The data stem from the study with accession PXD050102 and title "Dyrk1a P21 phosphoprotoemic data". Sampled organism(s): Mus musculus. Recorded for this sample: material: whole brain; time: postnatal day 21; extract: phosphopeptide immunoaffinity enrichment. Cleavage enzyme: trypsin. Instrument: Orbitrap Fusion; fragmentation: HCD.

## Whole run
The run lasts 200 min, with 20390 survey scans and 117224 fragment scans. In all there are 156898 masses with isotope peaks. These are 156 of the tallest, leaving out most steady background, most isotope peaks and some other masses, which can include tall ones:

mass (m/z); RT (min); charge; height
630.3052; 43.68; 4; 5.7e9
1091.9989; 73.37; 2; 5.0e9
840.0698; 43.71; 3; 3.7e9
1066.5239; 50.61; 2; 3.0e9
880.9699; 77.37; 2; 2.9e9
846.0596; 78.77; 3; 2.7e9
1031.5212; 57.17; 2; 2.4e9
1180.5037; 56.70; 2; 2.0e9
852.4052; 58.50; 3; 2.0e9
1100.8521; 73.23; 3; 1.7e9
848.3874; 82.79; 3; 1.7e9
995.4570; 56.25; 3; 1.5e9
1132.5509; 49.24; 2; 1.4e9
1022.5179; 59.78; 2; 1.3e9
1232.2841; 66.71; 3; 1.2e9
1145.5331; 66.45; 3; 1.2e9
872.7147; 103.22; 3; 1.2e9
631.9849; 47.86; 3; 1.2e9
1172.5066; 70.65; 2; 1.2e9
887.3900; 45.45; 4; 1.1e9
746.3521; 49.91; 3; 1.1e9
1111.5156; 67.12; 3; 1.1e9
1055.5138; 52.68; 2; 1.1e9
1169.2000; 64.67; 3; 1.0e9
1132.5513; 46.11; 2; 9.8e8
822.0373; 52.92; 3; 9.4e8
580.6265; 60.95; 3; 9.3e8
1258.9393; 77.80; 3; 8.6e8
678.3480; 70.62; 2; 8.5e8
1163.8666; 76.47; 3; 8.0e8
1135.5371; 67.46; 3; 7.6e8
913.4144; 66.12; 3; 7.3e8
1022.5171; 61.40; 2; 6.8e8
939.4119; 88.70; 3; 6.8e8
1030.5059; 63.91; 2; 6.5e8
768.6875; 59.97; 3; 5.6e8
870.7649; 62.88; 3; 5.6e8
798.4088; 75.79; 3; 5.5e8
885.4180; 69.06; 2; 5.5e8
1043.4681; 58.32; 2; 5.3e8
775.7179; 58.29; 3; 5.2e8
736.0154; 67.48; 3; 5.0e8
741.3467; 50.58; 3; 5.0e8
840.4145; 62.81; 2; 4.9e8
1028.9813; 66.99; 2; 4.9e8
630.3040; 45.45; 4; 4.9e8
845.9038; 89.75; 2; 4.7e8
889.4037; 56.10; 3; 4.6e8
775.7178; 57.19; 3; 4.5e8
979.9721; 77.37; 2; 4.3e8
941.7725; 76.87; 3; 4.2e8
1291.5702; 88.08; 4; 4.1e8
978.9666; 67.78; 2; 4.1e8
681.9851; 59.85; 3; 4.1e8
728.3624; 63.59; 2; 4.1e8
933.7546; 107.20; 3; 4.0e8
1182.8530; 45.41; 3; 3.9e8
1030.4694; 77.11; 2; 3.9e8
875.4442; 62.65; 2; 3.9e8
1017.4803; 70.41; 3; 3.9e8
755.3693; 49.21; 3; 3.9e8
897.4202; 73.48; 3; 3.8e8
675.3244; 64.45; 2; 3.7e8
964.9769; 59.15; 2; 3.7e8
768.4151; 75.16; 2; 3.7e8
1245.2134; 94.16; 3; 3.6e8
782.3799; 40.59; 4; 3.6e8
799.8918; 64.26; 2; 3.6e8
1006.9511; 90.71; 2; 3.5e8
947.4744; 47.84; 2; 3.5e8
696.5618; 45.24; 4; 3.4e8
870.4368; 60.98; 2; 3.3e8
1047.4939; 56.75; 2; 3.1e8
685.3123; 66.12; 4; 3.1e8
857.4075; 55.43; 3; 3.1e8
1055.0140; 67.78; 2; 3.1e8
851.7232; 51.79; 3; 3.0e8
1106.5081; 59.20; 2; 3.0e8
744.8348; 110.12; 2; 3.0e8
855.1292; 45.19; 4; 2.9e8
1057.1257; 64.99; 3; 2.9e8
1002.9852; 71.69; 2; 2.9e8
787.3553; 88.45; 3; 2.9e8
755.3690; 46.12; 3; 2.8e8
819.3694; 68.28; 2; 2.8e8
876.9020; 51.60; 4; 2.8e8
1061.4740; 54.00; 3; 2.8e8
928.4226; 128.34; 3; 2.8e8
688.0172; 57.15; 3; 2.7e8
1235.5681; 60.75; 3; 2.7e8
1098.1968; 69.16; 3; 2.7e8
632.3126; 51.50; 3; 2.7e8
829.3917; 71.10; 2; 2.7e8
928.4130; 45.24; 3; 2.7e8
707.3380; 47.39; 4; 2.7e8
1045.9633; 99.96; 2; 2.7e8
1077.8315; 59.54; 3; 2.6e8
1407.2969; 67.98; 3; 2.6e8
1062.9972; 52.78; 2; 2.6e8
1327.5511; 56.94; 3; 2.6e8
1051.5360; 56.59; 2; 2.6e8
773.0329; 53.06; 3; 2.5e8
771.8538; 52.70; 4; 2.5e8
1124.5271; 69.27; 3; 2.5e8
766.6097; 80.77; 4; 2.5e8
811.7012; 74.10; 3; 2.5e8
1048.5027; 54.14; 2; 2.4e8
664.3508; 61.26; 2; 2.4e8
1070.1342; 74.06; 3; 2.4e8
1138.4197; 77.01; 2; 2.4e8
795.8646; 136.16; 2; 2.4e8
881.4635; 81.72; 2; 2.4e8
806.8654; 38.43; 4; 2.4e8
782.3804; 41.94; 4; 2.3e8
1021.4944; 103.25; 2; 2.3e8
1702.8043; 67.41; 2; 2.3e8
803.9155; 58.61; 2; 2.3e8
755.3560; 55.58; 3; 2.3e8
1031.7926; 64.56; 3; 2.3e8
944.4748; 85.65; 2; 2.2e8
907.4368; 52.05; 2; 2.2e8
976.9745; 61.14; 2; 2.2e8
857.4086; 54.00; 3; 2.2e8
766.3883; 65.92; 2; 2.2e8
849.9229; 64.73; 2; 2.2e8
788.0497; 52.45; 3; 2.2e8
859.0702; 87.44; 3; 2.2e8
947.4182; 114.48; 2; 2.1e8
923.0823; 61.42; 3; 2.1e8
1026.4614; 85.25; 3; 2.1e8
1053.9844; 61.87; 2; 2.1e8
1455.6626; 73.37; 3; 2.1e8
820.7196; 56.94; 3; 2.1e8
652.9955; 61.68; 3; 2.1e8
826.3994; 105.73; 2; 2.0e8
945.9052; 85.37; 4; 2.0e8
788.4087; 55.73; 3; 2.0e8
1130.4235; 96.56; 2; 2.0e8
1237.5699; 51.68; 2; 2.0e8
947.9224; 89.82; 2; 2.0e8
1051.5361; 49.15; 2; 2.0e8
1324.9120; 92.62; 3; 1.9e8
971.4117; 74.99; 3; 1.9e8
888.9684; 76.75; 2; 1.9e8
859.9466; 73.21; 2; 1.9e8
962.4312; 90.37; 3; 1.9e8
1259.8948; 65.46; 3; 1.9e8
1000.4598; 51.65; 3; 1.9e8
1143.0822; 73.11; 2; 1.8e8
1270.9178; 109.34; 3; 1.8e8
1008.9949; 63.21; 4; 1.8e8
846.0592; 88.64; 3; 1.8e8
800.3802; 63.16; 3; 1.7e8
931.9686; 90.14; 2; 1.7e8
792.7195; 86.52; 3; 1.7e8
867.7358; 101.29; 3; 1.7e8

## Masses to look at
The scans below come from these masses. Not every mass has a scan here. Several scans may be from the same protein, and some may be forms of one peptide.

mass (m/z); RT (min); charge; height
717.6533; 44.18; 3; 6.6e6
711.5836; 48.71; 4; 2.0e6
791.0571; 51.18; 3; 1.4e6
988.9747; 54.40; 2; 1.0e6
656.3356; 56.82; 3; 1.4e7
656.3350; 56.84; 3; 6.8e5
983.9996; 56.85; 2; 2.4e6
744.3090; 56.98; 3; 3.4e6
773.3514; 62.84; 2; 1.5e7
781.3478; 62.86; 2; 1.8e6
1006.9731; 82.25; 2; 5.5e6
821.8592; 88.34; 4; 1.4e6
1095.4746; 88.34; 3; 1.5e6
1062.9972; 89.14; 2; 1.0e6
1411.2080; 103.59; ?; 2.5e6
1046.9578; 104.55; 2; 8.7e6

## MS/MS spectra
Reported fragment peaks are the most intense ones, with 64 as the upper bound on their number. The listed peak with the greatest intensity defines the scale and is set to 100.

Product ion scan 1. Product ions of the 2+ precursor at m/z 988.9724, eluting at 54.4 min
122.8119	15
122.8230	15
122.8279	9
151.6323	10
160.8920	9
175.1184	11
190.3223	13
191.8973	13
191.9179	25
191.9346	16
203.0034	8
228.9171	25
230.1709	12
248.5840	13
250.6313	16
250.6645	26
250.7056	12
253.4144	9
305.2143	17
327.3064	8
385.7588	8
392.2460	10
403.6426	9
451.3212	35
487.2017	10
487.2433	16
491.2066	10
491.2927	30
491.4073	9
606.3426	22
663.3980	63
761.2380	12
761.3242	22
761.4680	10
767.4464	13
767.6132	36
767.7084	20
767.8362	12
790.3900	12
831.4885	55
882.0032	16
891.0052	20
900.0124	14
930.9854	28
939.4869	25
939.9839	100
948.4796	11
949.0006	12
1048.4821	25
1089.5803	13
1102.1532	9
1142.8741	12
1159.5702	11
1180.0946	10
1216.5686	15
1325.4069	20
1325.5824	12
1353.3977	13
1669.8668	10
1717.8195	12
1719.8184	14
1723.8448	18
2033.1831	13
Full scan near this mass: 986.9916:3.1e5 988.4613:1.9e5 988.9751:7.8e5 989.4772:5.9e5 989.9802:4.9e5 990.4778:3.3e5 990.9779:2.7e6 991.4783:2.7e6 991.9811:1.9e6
Fragment assignments: y1 +K(tmtpro) (451.3212); y3 +PD (663.3980); y5 +PA (831.4885); y7 +EE (1089.5803); b1 +(tmtpro)-S (392.2460); b3 +VD (606.3426); b5-98 (790.3900); b7-98 (1048.4821); b9-98 (1216.5686); precursor-98^2 (939.9839); whole tag (305.2143)
Best hit: (tmtpro)-SVDS(ph)DEEPAPDK(tmtpro)
P(correct): 0.99
Protein: Tumor necrosis factor receptor superfamily member EDAR (Edar, Q9R187)

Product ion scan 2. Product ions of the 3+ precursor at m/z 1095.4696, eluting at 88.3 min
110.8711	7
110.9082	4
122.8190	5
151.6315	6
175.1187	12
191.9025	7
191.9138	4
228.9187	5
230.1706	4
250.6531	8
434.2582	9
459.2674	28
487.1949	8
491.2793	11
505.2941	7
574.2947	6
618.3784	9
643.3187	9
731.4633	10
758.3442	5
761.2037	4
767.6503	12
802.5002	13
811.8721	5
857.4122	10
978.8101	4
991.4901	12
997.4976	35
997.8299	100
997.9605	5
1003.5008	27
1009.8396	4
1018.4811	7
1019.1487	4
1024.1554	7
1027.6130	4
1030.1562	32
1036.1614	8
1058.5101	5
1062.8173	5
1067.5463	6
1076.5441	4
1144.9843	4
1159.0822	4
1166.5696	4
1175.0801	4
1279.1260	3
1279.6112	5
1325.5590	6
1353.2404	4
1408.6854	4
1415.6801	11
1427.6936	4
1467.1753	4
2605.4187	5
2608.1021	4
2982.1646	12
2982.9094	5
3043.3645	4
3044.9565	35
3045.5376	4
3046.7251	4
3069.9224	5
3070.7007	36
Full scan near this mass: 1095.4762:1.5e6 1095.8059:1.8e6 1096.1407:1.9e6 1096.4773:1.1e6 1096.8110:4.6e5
Fragment assignments: y1 +R (175.1187); y5 (459.2674); y6 +D (574.2947); b1 +(tmtpro)-E (434.2582); b2 +A (505.2941); b3 +I (618.3784); b4 +L (731.4633); b5 +A (802.5002); b7 +PQ (1027.6130); y7-98 (643.3187); y8-98 (758.3442); y9-98 (857.4122); precursor-98^3 (1062.8173)
Best hit: (tmtpro)-EAILAPQC(cam)LSHRGS(ph)ET(ph)DVDS(ph)DGGAVR
P(correct): 0.45
Not ruled out: (tmtpro)-EAILAPQC(cam)LS(ph)HRGSET(ph)DVDS(ph)DGGAVR, 0.25; (tmtpro)-EAILAPQC(cam)LS(ph)HRGS(ph)ETDVDS(ph)DGGAVR, 0.15; another sequence or form, 0.15
Localization is not certain.
Protein: Bromodomain and WD repeat-containing protein 1 (Brwd1, Q921C3)

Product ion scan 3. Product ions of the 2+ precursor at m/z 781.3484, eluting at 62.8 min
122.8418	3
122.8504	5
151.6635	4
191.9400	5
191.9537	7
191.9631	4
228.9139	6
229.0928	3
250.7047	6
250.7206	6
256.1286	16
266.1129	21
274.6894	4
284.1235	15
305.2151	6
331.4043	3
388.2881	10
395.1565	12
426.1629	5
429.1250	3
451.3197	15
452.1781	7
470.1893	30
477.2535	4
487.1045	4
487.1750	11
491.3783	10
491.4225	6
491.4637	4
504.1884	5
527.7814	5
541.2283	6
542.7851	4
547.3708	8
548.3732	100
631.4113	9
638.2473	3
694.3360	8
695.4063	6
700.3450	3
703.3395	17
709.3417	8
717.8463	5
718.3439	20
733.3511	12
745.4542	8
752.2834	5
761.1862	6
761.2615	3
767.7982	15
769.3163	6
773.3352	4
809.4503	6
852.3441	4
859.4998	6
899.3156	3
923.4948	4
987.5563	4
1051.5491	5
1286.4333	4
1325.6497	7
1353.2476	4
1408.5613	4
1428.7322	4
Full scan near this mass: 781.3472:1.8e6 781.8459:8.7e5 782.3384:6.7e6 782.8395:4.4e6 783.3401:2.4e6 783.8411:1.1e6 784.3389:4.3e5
Fragment assignments: y1 +K(tmtpro) (451.3197); y2 +P (548.3732); y3 +M(ox) (695.4063); y4 +N (809.4503); y5 +N (923.4948); y7 +GA (1051.5491); y3-64 (631.4113); y4-64 (745.4542); y5-64 (859.4998); y7-64 (987.5563); b3-98 (284.1235); b5-98 (470.1893); b6-98 (541.2283); b8-98 (769.3163); whole tag (305.2151)
Best hit: (ac)-AS(ph)TEGANNM(ox)PK(tmtpro)
P(correct): 0.60
Not ruled out: (ac)-AST(ph)EGANNM(ox)PK(tmtpro), 0.35
Localization is not certain.
Protein: Excitatory amino acid transporter 2 (Slc1a2, P43006)

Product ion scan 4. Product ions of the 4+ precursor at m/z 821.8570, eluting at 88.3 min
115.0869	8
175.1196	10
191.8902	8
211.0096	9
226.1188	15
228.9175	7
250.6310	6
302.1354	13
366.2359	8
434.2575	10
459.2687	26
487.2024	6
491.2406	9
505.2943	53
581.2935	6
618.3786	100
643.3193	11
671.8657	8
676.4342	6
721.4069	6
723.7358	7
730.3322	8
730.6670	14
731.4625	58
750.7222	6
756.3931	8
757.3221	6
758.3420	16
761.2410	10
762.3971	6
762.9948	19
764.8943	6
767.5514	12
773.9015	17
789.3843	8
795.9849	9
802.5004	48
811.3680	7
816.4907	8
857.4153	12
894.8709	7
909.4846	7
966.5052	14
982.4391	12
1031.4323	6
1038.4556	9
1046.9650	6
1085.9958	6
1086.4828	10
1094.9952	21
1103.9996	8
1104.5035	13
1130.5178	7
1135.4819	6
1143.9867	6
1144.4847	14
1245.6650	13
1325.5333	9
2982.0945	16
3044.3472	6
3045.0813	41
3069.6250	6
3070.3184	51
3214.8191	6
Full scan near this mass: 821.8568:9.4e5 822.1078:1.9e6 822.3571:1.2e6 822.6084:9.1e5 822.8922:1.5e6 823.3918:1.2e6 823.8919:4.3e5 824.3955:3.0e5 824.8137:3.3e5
Fragment assignments: y1 +R (175.1196); y5 (459.2687); b1 +(tmtpro)-E (434.2575); b2 +A (505.2943); b3 +I (618.3786); b4 +L (731.4625); b5 +A (802.5004); y7-98 (643.3193); y8-98 (758.3420); y9-98 (857.4153)
Best hit: (tmtpro)-EAILAPQC(cam)LSHRGS(ph)ET(ph)DVDS(ph)DGGAVR
P(correct): 0.30
Not ruled out: (tmtpro)-EAILAPQC(cam)LS(ph)HRGSET(ph)DVDS(ph)DGGAVR, 0.30; (tmtpro)-EAILAPQC(cam)LS(ph)HRGS(ph)ETDVDS(ph)DGGAVR, 0.25; another sequence or form, 0.15
Localization is not certain.
Protein: Bromodomain and WD repeat-containing protein 1 (Brwd1, Q921C3)

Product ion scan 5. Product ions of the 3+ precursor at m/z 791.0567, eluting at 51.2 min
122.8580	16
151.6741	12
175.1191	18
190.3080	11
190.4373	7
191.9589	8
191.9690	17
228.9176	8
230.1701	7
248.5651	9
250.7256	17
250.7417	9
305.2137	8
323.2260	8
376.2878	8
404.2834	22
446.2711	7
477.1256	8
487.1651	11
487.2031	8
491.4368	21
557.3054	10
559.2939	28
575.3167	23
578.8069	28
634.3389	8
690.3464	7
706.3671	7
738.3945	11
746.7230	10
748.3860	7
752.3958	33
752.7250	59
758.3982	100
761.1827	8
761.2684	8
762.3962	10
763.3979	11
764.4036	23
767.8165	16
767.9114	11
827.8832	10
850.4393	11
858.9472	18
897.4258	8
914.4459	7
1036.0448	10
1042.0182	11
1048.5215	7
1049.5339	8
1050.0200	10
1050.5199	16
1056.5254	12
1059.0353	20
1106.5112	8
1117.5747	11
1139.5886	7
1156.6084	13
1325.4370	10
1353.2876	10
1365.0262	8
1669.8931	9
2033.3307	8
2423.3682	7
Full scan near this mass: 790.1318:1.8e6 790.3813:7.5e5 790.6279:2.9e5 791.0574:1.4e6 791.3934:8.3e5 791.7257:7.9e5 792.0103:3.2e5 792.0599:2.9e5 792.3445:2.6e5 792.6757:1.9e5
Fragment assignments: y1 +R (175.1191); y4 +LSA (446.2711); y5 +E (575.3167); y6 +D (690.3464); y13^2 (827.8832); b1 +(tmtpro)-V (404.2834); b7 (1117.5747); b7^2 (559.2939); y5-18 (557.3054); y10-98 (1156.6084); y10-98^2 (578.8069); a1 (376.2878); precursor-98^3 (758.3982); whole tag (305.2137)
Best hit: (tmtpro)-VPTDREDS(ph)QRIDELSAR
P(correct): 0.90
Protein: Semaphorin-4D (Sema4d, O09126)

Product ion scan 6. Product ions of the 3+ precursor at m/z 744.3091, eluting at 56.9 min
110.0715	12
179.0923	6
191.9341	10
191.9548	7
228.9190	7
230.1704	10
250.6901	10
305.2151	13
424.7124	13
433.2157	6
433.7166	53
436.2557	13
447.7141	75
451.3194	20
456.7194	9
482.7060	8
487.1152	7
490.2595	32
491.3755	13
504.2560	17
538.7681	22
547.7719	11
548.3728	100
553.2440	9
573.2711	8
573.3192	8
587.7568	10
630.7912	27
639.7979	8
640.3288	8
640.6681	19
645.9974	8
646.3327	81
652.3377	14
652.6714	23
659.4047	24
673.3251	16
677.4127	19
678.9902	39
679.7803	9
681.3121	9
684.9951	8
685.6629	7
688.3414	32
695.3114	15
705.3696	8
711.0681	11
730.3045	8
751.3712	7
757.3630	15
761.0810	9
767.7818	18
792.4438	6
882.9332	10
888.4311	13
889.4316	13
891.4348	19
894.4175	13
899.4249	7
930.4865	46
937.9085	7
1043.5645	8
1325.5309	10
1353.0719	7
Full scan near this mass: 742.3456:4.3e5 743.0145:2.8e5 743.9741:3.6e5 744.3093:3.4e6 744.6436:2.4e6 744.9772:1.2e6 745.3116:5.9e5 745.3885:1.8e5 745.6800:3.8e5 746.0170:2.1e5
Fragment assignments: y1 +K(tmtpro) (451.3194); y2 +P (548.3728); y3 +E (677.4127); y4 +D (792.4438); b1 +(tmtpro)-M (436.2557); b2 +H (573.3192); b3 +D (688.3414); b6^2 +S(ph)HL (553.2440); y3-18 (659.4047); b4-98 (757.3630); b5-98 (894.4175); b5-98^2 (447.7141); b6-98^2 (504.2560); b7-98^2 (587.7568); H immonium (110.0715); whole tag (305.2151)
Best hit: (tmtpro)-MHDS(ph)HLS(ph)S(ph)DEPK(tmtpro)
P(correct): 0.98
Protein: Excitatory amino acid transporter 2 (Slc1a2, P43006)

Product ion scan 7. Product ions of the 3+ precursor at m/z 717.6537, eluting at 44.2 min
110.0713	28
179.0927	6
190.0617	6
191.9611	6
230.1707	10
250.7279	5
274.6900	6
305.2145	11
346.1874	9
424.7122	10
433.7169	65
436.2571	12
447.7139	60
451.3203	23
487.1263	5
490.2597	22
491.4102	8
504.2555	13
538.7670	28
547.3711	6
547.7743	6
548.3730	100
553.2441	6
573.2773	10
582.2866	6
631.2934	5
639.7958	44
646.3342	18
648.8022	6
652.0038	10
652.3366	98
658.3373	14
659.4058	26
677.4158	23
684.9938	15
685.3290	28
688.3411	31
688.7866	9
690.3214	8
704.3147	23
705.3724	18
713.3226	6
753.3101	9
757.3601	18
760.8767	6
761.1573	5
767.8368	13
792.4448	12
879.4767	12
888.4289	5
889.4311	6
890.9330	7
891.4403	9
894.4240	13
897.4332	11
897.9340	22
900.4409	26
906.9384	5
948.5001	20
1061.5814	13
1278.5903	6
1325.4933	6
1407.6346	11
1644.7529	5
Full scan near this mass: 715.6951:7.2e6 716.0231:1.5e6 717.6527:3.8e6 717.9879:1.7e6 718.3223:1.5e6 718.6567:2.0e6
Against scan 6, the neutral mass is about 79.97 Da lighter. Shared peaks include that scan's b1, b3, b6^2, y1, y2, y3 and y4.
Fragment assignments: y1 +K(tmtpro) (451.3203); y2 +P (548.3730); y2^2 (274.6900); y3 +E (677.4158); y4 +D (792.4448); y5 +S (879.4767); b1 +(tmtpro)-M (436.2571); b3 +HD (688.3411); b6^2 +S(ph)HL (553.2441); y3-18 (659.4058); y6-98 (948.5001); y7-98 (1061.5814); b4-98 (757.3601); b5-98 (894.4240); b5-98^2 (447.7139); b6-98^2 (504.2555); b9-98^2 (688.7866); b10-98^2 (753.3101); precursor-98^3 (684.9938); H immonium (110.0713); whole tag (305.2145); precursor-98^3 isotope (685.3290)
Best hit: (tmtpro)-MHDS(ph)HLS(ph)SDEPK(tmtpro)
P(correct): 0.60
Not ruled out: (tmtpro)-MHDS(ph)HLSS(ph)DEPK(tmtpro), 0.35
Localization is not certain.
Protein: Excitatory amino acid transporter 2 (Slc1a2, P43006)

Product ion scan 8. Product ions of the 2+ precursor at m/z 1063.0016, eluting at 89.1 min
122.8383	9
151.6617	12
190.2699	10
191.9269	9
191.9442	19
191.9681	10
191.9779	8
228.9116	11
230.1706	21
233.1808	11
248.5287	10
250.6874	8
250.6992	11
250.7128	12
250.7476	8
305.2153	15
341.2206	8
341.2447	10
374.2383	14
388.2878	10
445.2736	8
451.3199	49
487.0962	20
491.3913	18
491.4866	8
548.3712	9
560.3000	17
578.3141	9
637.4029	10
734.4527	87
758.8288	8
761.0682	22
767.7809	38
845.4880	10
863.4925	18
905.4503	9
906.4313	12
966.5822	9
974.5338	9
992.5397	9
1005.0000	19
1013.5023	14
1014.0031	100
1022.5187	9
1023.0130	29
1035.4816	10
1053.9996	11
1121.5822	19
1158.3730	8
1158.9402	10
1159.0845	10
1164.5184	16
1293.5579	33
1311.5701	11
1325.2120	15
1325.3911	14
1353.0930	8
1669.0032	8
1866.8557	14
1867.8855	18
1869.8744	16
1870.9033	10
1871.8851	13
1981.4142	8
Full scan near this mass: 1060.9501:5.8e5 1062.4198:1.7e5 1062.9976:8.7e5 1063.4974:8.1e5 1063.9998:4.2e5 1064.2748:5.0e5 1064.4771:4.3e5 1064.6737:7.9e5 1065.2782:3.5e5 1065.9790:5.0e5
Fragment assignments: y1 +K(tmtpro) (451.3199); y2 +W (637.4029); y3 +P (734.4527); y4 +E (863.4925); y5 +E (992.5397); y6 +E (1121.5822); y4-18 (845.4880); y5-18 (974.5338); b2-98 (445.2736); b3-98 (560.3000); b6-98 (906.4313); b7-98 (1035.4816); b8-98 (1164.5184); b9-98 (1293.5579); precursor-98^2 (1014.0031); precursor-18^2 (1053.9996); whole tag (305.2153)
Best hit: (tmtpro)-S(ph)ADC(cam)SVEEEPWK(tmtpro)
P(correct): 0.95
Protein: Excitatory amino acid transporter 2 (Slc1a2, P43006)

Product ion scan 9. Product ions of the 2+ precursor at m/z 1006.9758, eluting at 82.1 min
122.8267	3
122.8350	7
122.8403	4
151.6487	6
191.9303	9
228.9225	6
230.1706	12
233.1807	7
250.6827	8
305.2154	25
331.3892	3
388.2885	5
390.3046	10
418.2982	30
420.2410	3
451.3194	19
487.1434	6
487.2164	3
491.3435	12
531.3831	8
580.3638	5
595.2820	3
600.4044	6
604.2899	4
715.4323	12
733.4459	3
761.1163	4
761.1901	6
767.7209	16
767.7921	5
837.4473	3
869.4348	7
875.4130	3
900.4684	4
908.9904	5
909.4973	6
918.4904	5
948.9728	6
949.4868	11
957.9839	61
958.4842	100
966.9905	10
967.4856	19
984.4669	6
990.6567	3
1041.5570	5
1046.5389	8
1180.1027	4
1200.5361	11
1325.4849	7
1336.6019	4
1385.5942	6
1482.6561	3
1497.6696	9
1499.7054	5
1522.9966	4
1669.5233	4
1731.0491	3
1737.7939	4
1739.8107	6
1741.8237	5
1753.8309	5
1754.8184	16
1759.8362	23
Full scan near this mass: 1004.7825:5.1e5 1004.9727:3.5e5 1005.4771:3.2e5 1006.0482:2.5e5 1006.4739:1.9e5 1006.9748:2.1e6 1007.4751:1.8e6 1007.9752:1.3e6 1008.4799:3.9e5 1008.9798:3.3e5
Fragment assignments: y1 +K(tmtpro) (451.3194); y2 +E (580.3638); y4 +C(cam)E (869.4348); y5 +D (984.4669); y7 +SE (1200.5361); b1 +(tmtpro)-I (418.2982); b2 +L (531.3831); y10-98 (1497.6696); b3-98 (600.4044); b4-98 (715.4323); b7-98 (1046.5389); a1 (390.3046); precursor-98^2 (957.9839); whole tag (305.2154); precursor-98^2 isotope (958.4842)
Best hit: (tmtpro)-ILS(ph)DSEDC(cam)EEK(tmtpro)
P(correct): 0.98
Protein: Bromodomain and WD repeat-containing protein 1 (Brwd1, Q921C3)

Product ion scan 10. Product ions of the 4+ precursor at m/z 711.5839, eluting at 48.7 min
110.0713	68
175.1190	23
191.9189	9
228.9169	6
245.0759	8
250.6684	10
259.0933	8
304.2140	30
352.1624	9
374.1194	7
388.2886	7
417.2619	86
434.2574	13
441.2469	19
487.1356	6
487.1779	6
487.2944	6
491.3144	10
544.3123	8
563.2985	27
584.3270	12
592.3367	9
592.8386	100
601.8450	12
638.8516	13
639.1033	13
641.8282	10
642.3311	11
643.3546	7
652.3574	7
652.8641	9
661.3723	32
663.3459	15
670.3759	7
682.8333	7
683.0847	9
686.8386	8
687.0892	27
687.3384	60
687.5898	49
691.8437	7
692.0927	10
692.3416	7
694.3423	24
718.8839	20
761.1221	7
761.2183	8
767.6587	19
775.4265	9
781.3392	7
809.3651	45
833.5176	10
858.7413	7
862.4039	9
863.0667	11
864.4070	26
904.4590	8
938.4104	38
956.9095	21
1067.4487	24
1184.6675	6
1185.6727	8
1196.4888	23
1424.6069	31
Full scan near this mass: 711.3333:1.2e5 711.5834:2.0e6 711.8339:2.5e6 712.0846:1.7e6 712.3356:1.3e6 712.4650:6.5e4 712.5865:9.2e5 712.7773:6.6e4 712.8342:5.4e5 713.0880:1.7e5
Fragment assignments: y1 +R (175.1190); y2^2 +K(tmtpro) (304.2140); y4 +PE (833.5176); y4^2 (417.2619); y8^2 (641.8282); b1 +(tmtpro)-E (434.2574); b2 +E (563.2985); b3 +M (694.3423); b4 +D (809.3651); b5 +E (938.4104); b6 +E (1067.4487); b7 +E (1196.4888); b9 +LD (1424.6069); b10^2 +H (781.3392); y6-98^2 (487.2944); y7-98^2 (544.3123); y8-98 (1184.6675); y8-98^2 (592.8386); y9-98^2 (661.3723); y10-98^2 (718.8839); y11-98^2 (775.4265); y13-98^2 (904.4590); b14-98^2 (956.9095); precursor-98^4 (687.0892); DE internal (245.0759); EE internal (259.0933); DEE internal (374.1194); H immonium (110.0713); y8^2 isotope (642.3311); precursor-98^4 isotope (687.3384); precursor-98^4 2nd isotope (687.5898); y8-98 isotope (1185.6727)
Best hit: (tmtpro)-EEMDEEELDHPNAS(ph)PEK(tmtpro)R
P(correct): 0.99
Protein: Isoform 2 of Putative pre-mRNA-splicing factor ATP-dependent RNA helicase DHX32 (Dhx32, Q8BZS9-2)

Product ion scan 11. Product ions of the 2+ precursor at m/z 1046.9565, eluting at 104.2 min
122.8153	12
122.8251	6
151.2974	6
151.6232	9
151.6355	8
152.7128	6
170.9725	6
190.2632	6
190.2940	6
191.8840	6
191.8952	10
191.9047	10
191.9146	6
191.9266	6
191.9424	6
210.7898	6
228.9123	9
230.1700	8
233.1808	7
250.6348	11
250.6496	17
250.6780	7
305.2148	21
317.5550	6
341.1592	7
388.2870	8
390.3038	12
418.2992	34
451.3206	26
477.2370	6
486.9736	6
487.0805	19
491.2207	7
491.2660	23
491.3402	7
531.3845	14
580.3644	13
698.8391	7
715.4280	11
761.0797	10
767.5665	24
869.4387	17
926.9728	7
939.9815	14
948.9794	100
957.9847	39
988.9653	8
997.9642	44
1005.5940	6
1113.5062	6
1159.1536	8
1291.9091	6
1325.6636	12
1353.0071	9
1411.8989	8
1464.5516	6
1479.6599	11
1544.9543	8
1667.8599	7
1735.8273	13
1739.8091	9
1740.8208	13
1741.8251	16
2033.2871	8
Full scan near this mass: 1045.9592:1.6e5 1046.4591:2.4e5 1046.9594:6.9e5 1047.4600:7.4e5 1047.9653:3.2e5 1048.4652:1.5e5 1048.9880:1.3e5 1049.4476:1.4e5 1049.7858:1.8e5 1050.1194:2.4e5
Against scan 9, this peptide measures about 79.96 Da heavier. The peaks in common include scan 9's b1, b2, y1, y2 and y4.
Fragment assignments: y1 +K(tmtpro) (451.3206); y2 +E (580.3644); y4 +C(cam)E (869.4387); y6 +ED (1113.5062); b1 +(tmtpro)-I (418.2992); b2 +L (531.3845); y9-98 (1464.5516); b4-98 (715.4280); a1 (390.3038); precursor-98^2 (997.9642); whole tag (305.2148)
Best hit: (tmtpro)-ILS(ph)DS(ph)EDC(cam)EEK(tmtpro)
P(correct): 0.99
Protein: Bromodomain and WD repeat-containing protein 1 (Brwd1, Q921C3)

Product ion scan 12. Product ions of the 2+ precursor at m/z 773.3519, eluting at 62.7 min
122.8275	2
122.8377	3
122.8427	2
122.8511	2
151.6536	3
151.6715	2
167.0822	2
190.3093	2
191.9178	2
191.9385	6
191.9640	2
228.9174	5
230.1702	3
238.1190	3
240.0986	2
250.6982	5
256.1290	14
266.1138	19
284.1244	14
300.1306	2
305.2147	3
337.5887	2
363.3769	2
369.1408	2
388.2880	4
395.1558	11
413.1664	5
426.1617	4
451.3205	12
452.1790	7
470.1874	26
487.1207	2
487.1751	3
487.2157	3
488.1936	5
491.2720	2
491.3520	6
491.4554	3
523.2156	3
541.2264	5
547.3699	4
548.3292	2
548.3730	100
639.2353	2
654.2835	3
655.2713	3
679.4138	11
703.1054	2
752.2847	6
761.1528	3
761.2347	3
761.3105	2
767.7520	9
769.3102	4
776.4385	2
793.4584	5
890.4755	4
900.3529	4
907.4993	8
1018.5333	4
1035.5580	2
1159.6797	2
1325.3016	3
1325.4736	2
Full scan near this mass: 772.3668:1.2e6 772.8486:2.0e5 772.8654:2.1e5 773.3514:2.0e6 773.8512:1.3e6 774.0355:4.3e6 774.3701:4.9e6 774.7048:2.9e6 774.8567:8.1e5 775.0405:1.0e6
Fragment assignments: y1 +K(tmtpro) (451.3205); y2 +P (548.3730); y3 +M (679.4138); y4 +N (793.4584); y5 +N (907.4993); y7 +GA (1035.5580); y5-17 (890.4755); y7-17 (1018.5333); b3-98 (284.1244); b4-98 (413.1664); b5-98 (470.1874); b6-98 (541.2264); b7-98 (655.2713); b8-98 (769.3102); b9-98 (900.3529); ANN internal (300.1306); whole tag (305.2147)
Best hit: (ac)-AS(ph)TEGANNMPK(tmtpro)
P(correct): 0.50
Not ruled out: (ac)-AST(ph)EGANNMPK(tmtpro), 0.45
Localization is not certain.
Protein: Excitatory amino acid transporter 2 (Slc1a2, P43006)

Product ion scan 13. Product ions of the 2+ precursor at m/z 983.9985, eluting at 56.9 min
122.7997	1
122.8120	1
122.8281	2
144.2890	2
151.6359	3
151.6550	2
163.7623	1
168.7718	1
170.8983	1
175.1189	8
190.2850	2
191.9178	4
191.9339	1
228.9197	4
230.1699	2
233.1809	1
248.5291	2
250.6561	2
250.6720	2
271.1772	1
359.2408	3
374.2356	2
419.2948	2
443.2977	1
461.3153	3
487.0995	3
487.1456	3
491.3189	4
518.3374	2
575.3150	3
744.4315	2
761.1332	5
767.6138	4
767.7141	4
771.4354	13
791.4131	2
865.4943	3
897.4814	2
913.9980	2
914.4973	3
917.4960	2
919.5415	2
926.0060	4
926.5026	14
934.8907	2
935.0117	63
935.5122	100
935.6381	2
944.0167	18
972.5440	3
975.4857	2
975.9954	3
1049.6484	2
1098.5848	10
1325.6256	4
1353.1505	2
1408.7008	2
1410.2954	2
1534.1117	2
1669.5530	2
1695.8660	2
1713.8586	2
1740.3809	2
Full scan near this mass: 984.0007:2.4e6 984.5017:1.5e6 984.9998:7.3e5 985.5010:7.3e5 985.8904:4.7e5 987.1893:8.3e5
Fragment assignments: y1 +R (175.1189); y3 +AL (359.2408); y5 +SE (575.3150); y7 +PV (771.4354); b1 +(tmtpro)-R (461.3153); b2 +G (518.3374); b4 +PE (744.4315); b6 +VE (972.5440); y2-17 (271.1772); y9-98 (897.4814); y14-98 (1408.7008); b8-98 (1098.5848); b13-98^2 (791.4131); precursor-98^2 (935.0117); precursor-17^2 (975.4857); precursor-98^2 isotope (935.5122); precursor-17^2 isotope (975.9954)
Best hit: (tmtpro)-RGPEVEGS(ph)PVSEALR
P(correct): 0.99
Protein: Bromodomain and WD repeat-containing protein 1 (Brwd1, Q921C3)

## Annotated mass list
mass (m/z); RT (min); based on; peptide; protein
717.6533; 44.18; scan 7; (tmtpro)-MHDS(ph)HLS(ph)SDEPK(tmtpro) (site uncertain); Slc1a2
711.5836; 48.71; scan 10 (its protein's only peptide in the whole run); (tmtpro)-EEMDEEELDHPNAS(ph)PEK(tmtpro)R; Dhx32 (rests on one peptide)
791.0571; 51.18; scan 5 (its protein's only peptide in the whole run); (tmtpro)-VPTDREDS(ph)QRIDELSAR; Sema4d (rests on one peptide)
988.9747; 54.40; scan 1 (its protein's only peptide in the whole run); (tmtpro)-SVDS(ph)DEEPAPDK(tmtpro); Edar (rests on one peptide)
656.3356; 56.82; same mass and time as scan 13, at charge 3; (tmtpro)-RGPEVEGS(ph)PVSEALR; Brwd1
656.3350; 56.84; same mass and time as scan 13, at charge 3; (tmtpro)-RGPEVEGS(ph)PVSEALR; Brwd1
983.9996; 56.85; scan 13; (tmtpro)-RGPEVEGS(ph)PVSEALR; Brwd1
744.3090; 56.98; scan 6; (tmtpro)-MHDS(ph)HLS(ph)S(ph)DEPK(tmtpro); Slc1a2
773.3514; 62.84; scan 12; (ac)-AS(ph)TEGANNMPK(tmtpro) (site uncertain); Slc1a2
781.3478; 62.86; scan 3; (ac)-AS(ph)TEGANNM(ox)PK(tmtpro) (site uncertain); Slc1a2
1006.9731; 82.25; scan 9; (tmtpro)-ILS(ph)DSEDC(cam)EEK(tmtpro); Brwd1
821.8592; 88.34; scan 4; (tmtpro)-EAILAPQC(cam)LSHRGS(ph)ET(ph)DVDS(ph)DGGAVR (site uncertain); Brwd1
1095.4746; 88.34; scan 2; (tmtpro)-EAILAPQC(cam)LSHRGS(ph)ET(ph)DVDS(ph)DGGAVR (site uncertain); Brwd1
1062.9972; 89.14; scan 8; (tmtpro)-S(ph)ADC(cam)SVEEEPWK(tmtpro); Slc1a2
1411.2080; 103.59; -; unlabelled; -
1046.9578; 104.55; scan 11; (tmtpro)-ILS(ph)DS(ph)EDC(cam)EEK(tmtpro); Brwd1

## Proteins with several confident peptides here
- Scans 2, 4, 9, 11 and 13: 3 peptides of Bromodomain and WD repeat-containing protein 1 (Brwd1, Q921C3). These scans cover residues 1808-1818 and 1823-1863 of its 2304 residues.
- Scans 3, 6, 7, 8 and 12: 3 peptides of Excitatory amino acid transporter 2 (Slc1a2, P43006). These scans cover residues 2-12, 18-29 and 558-569 of its 572 residues.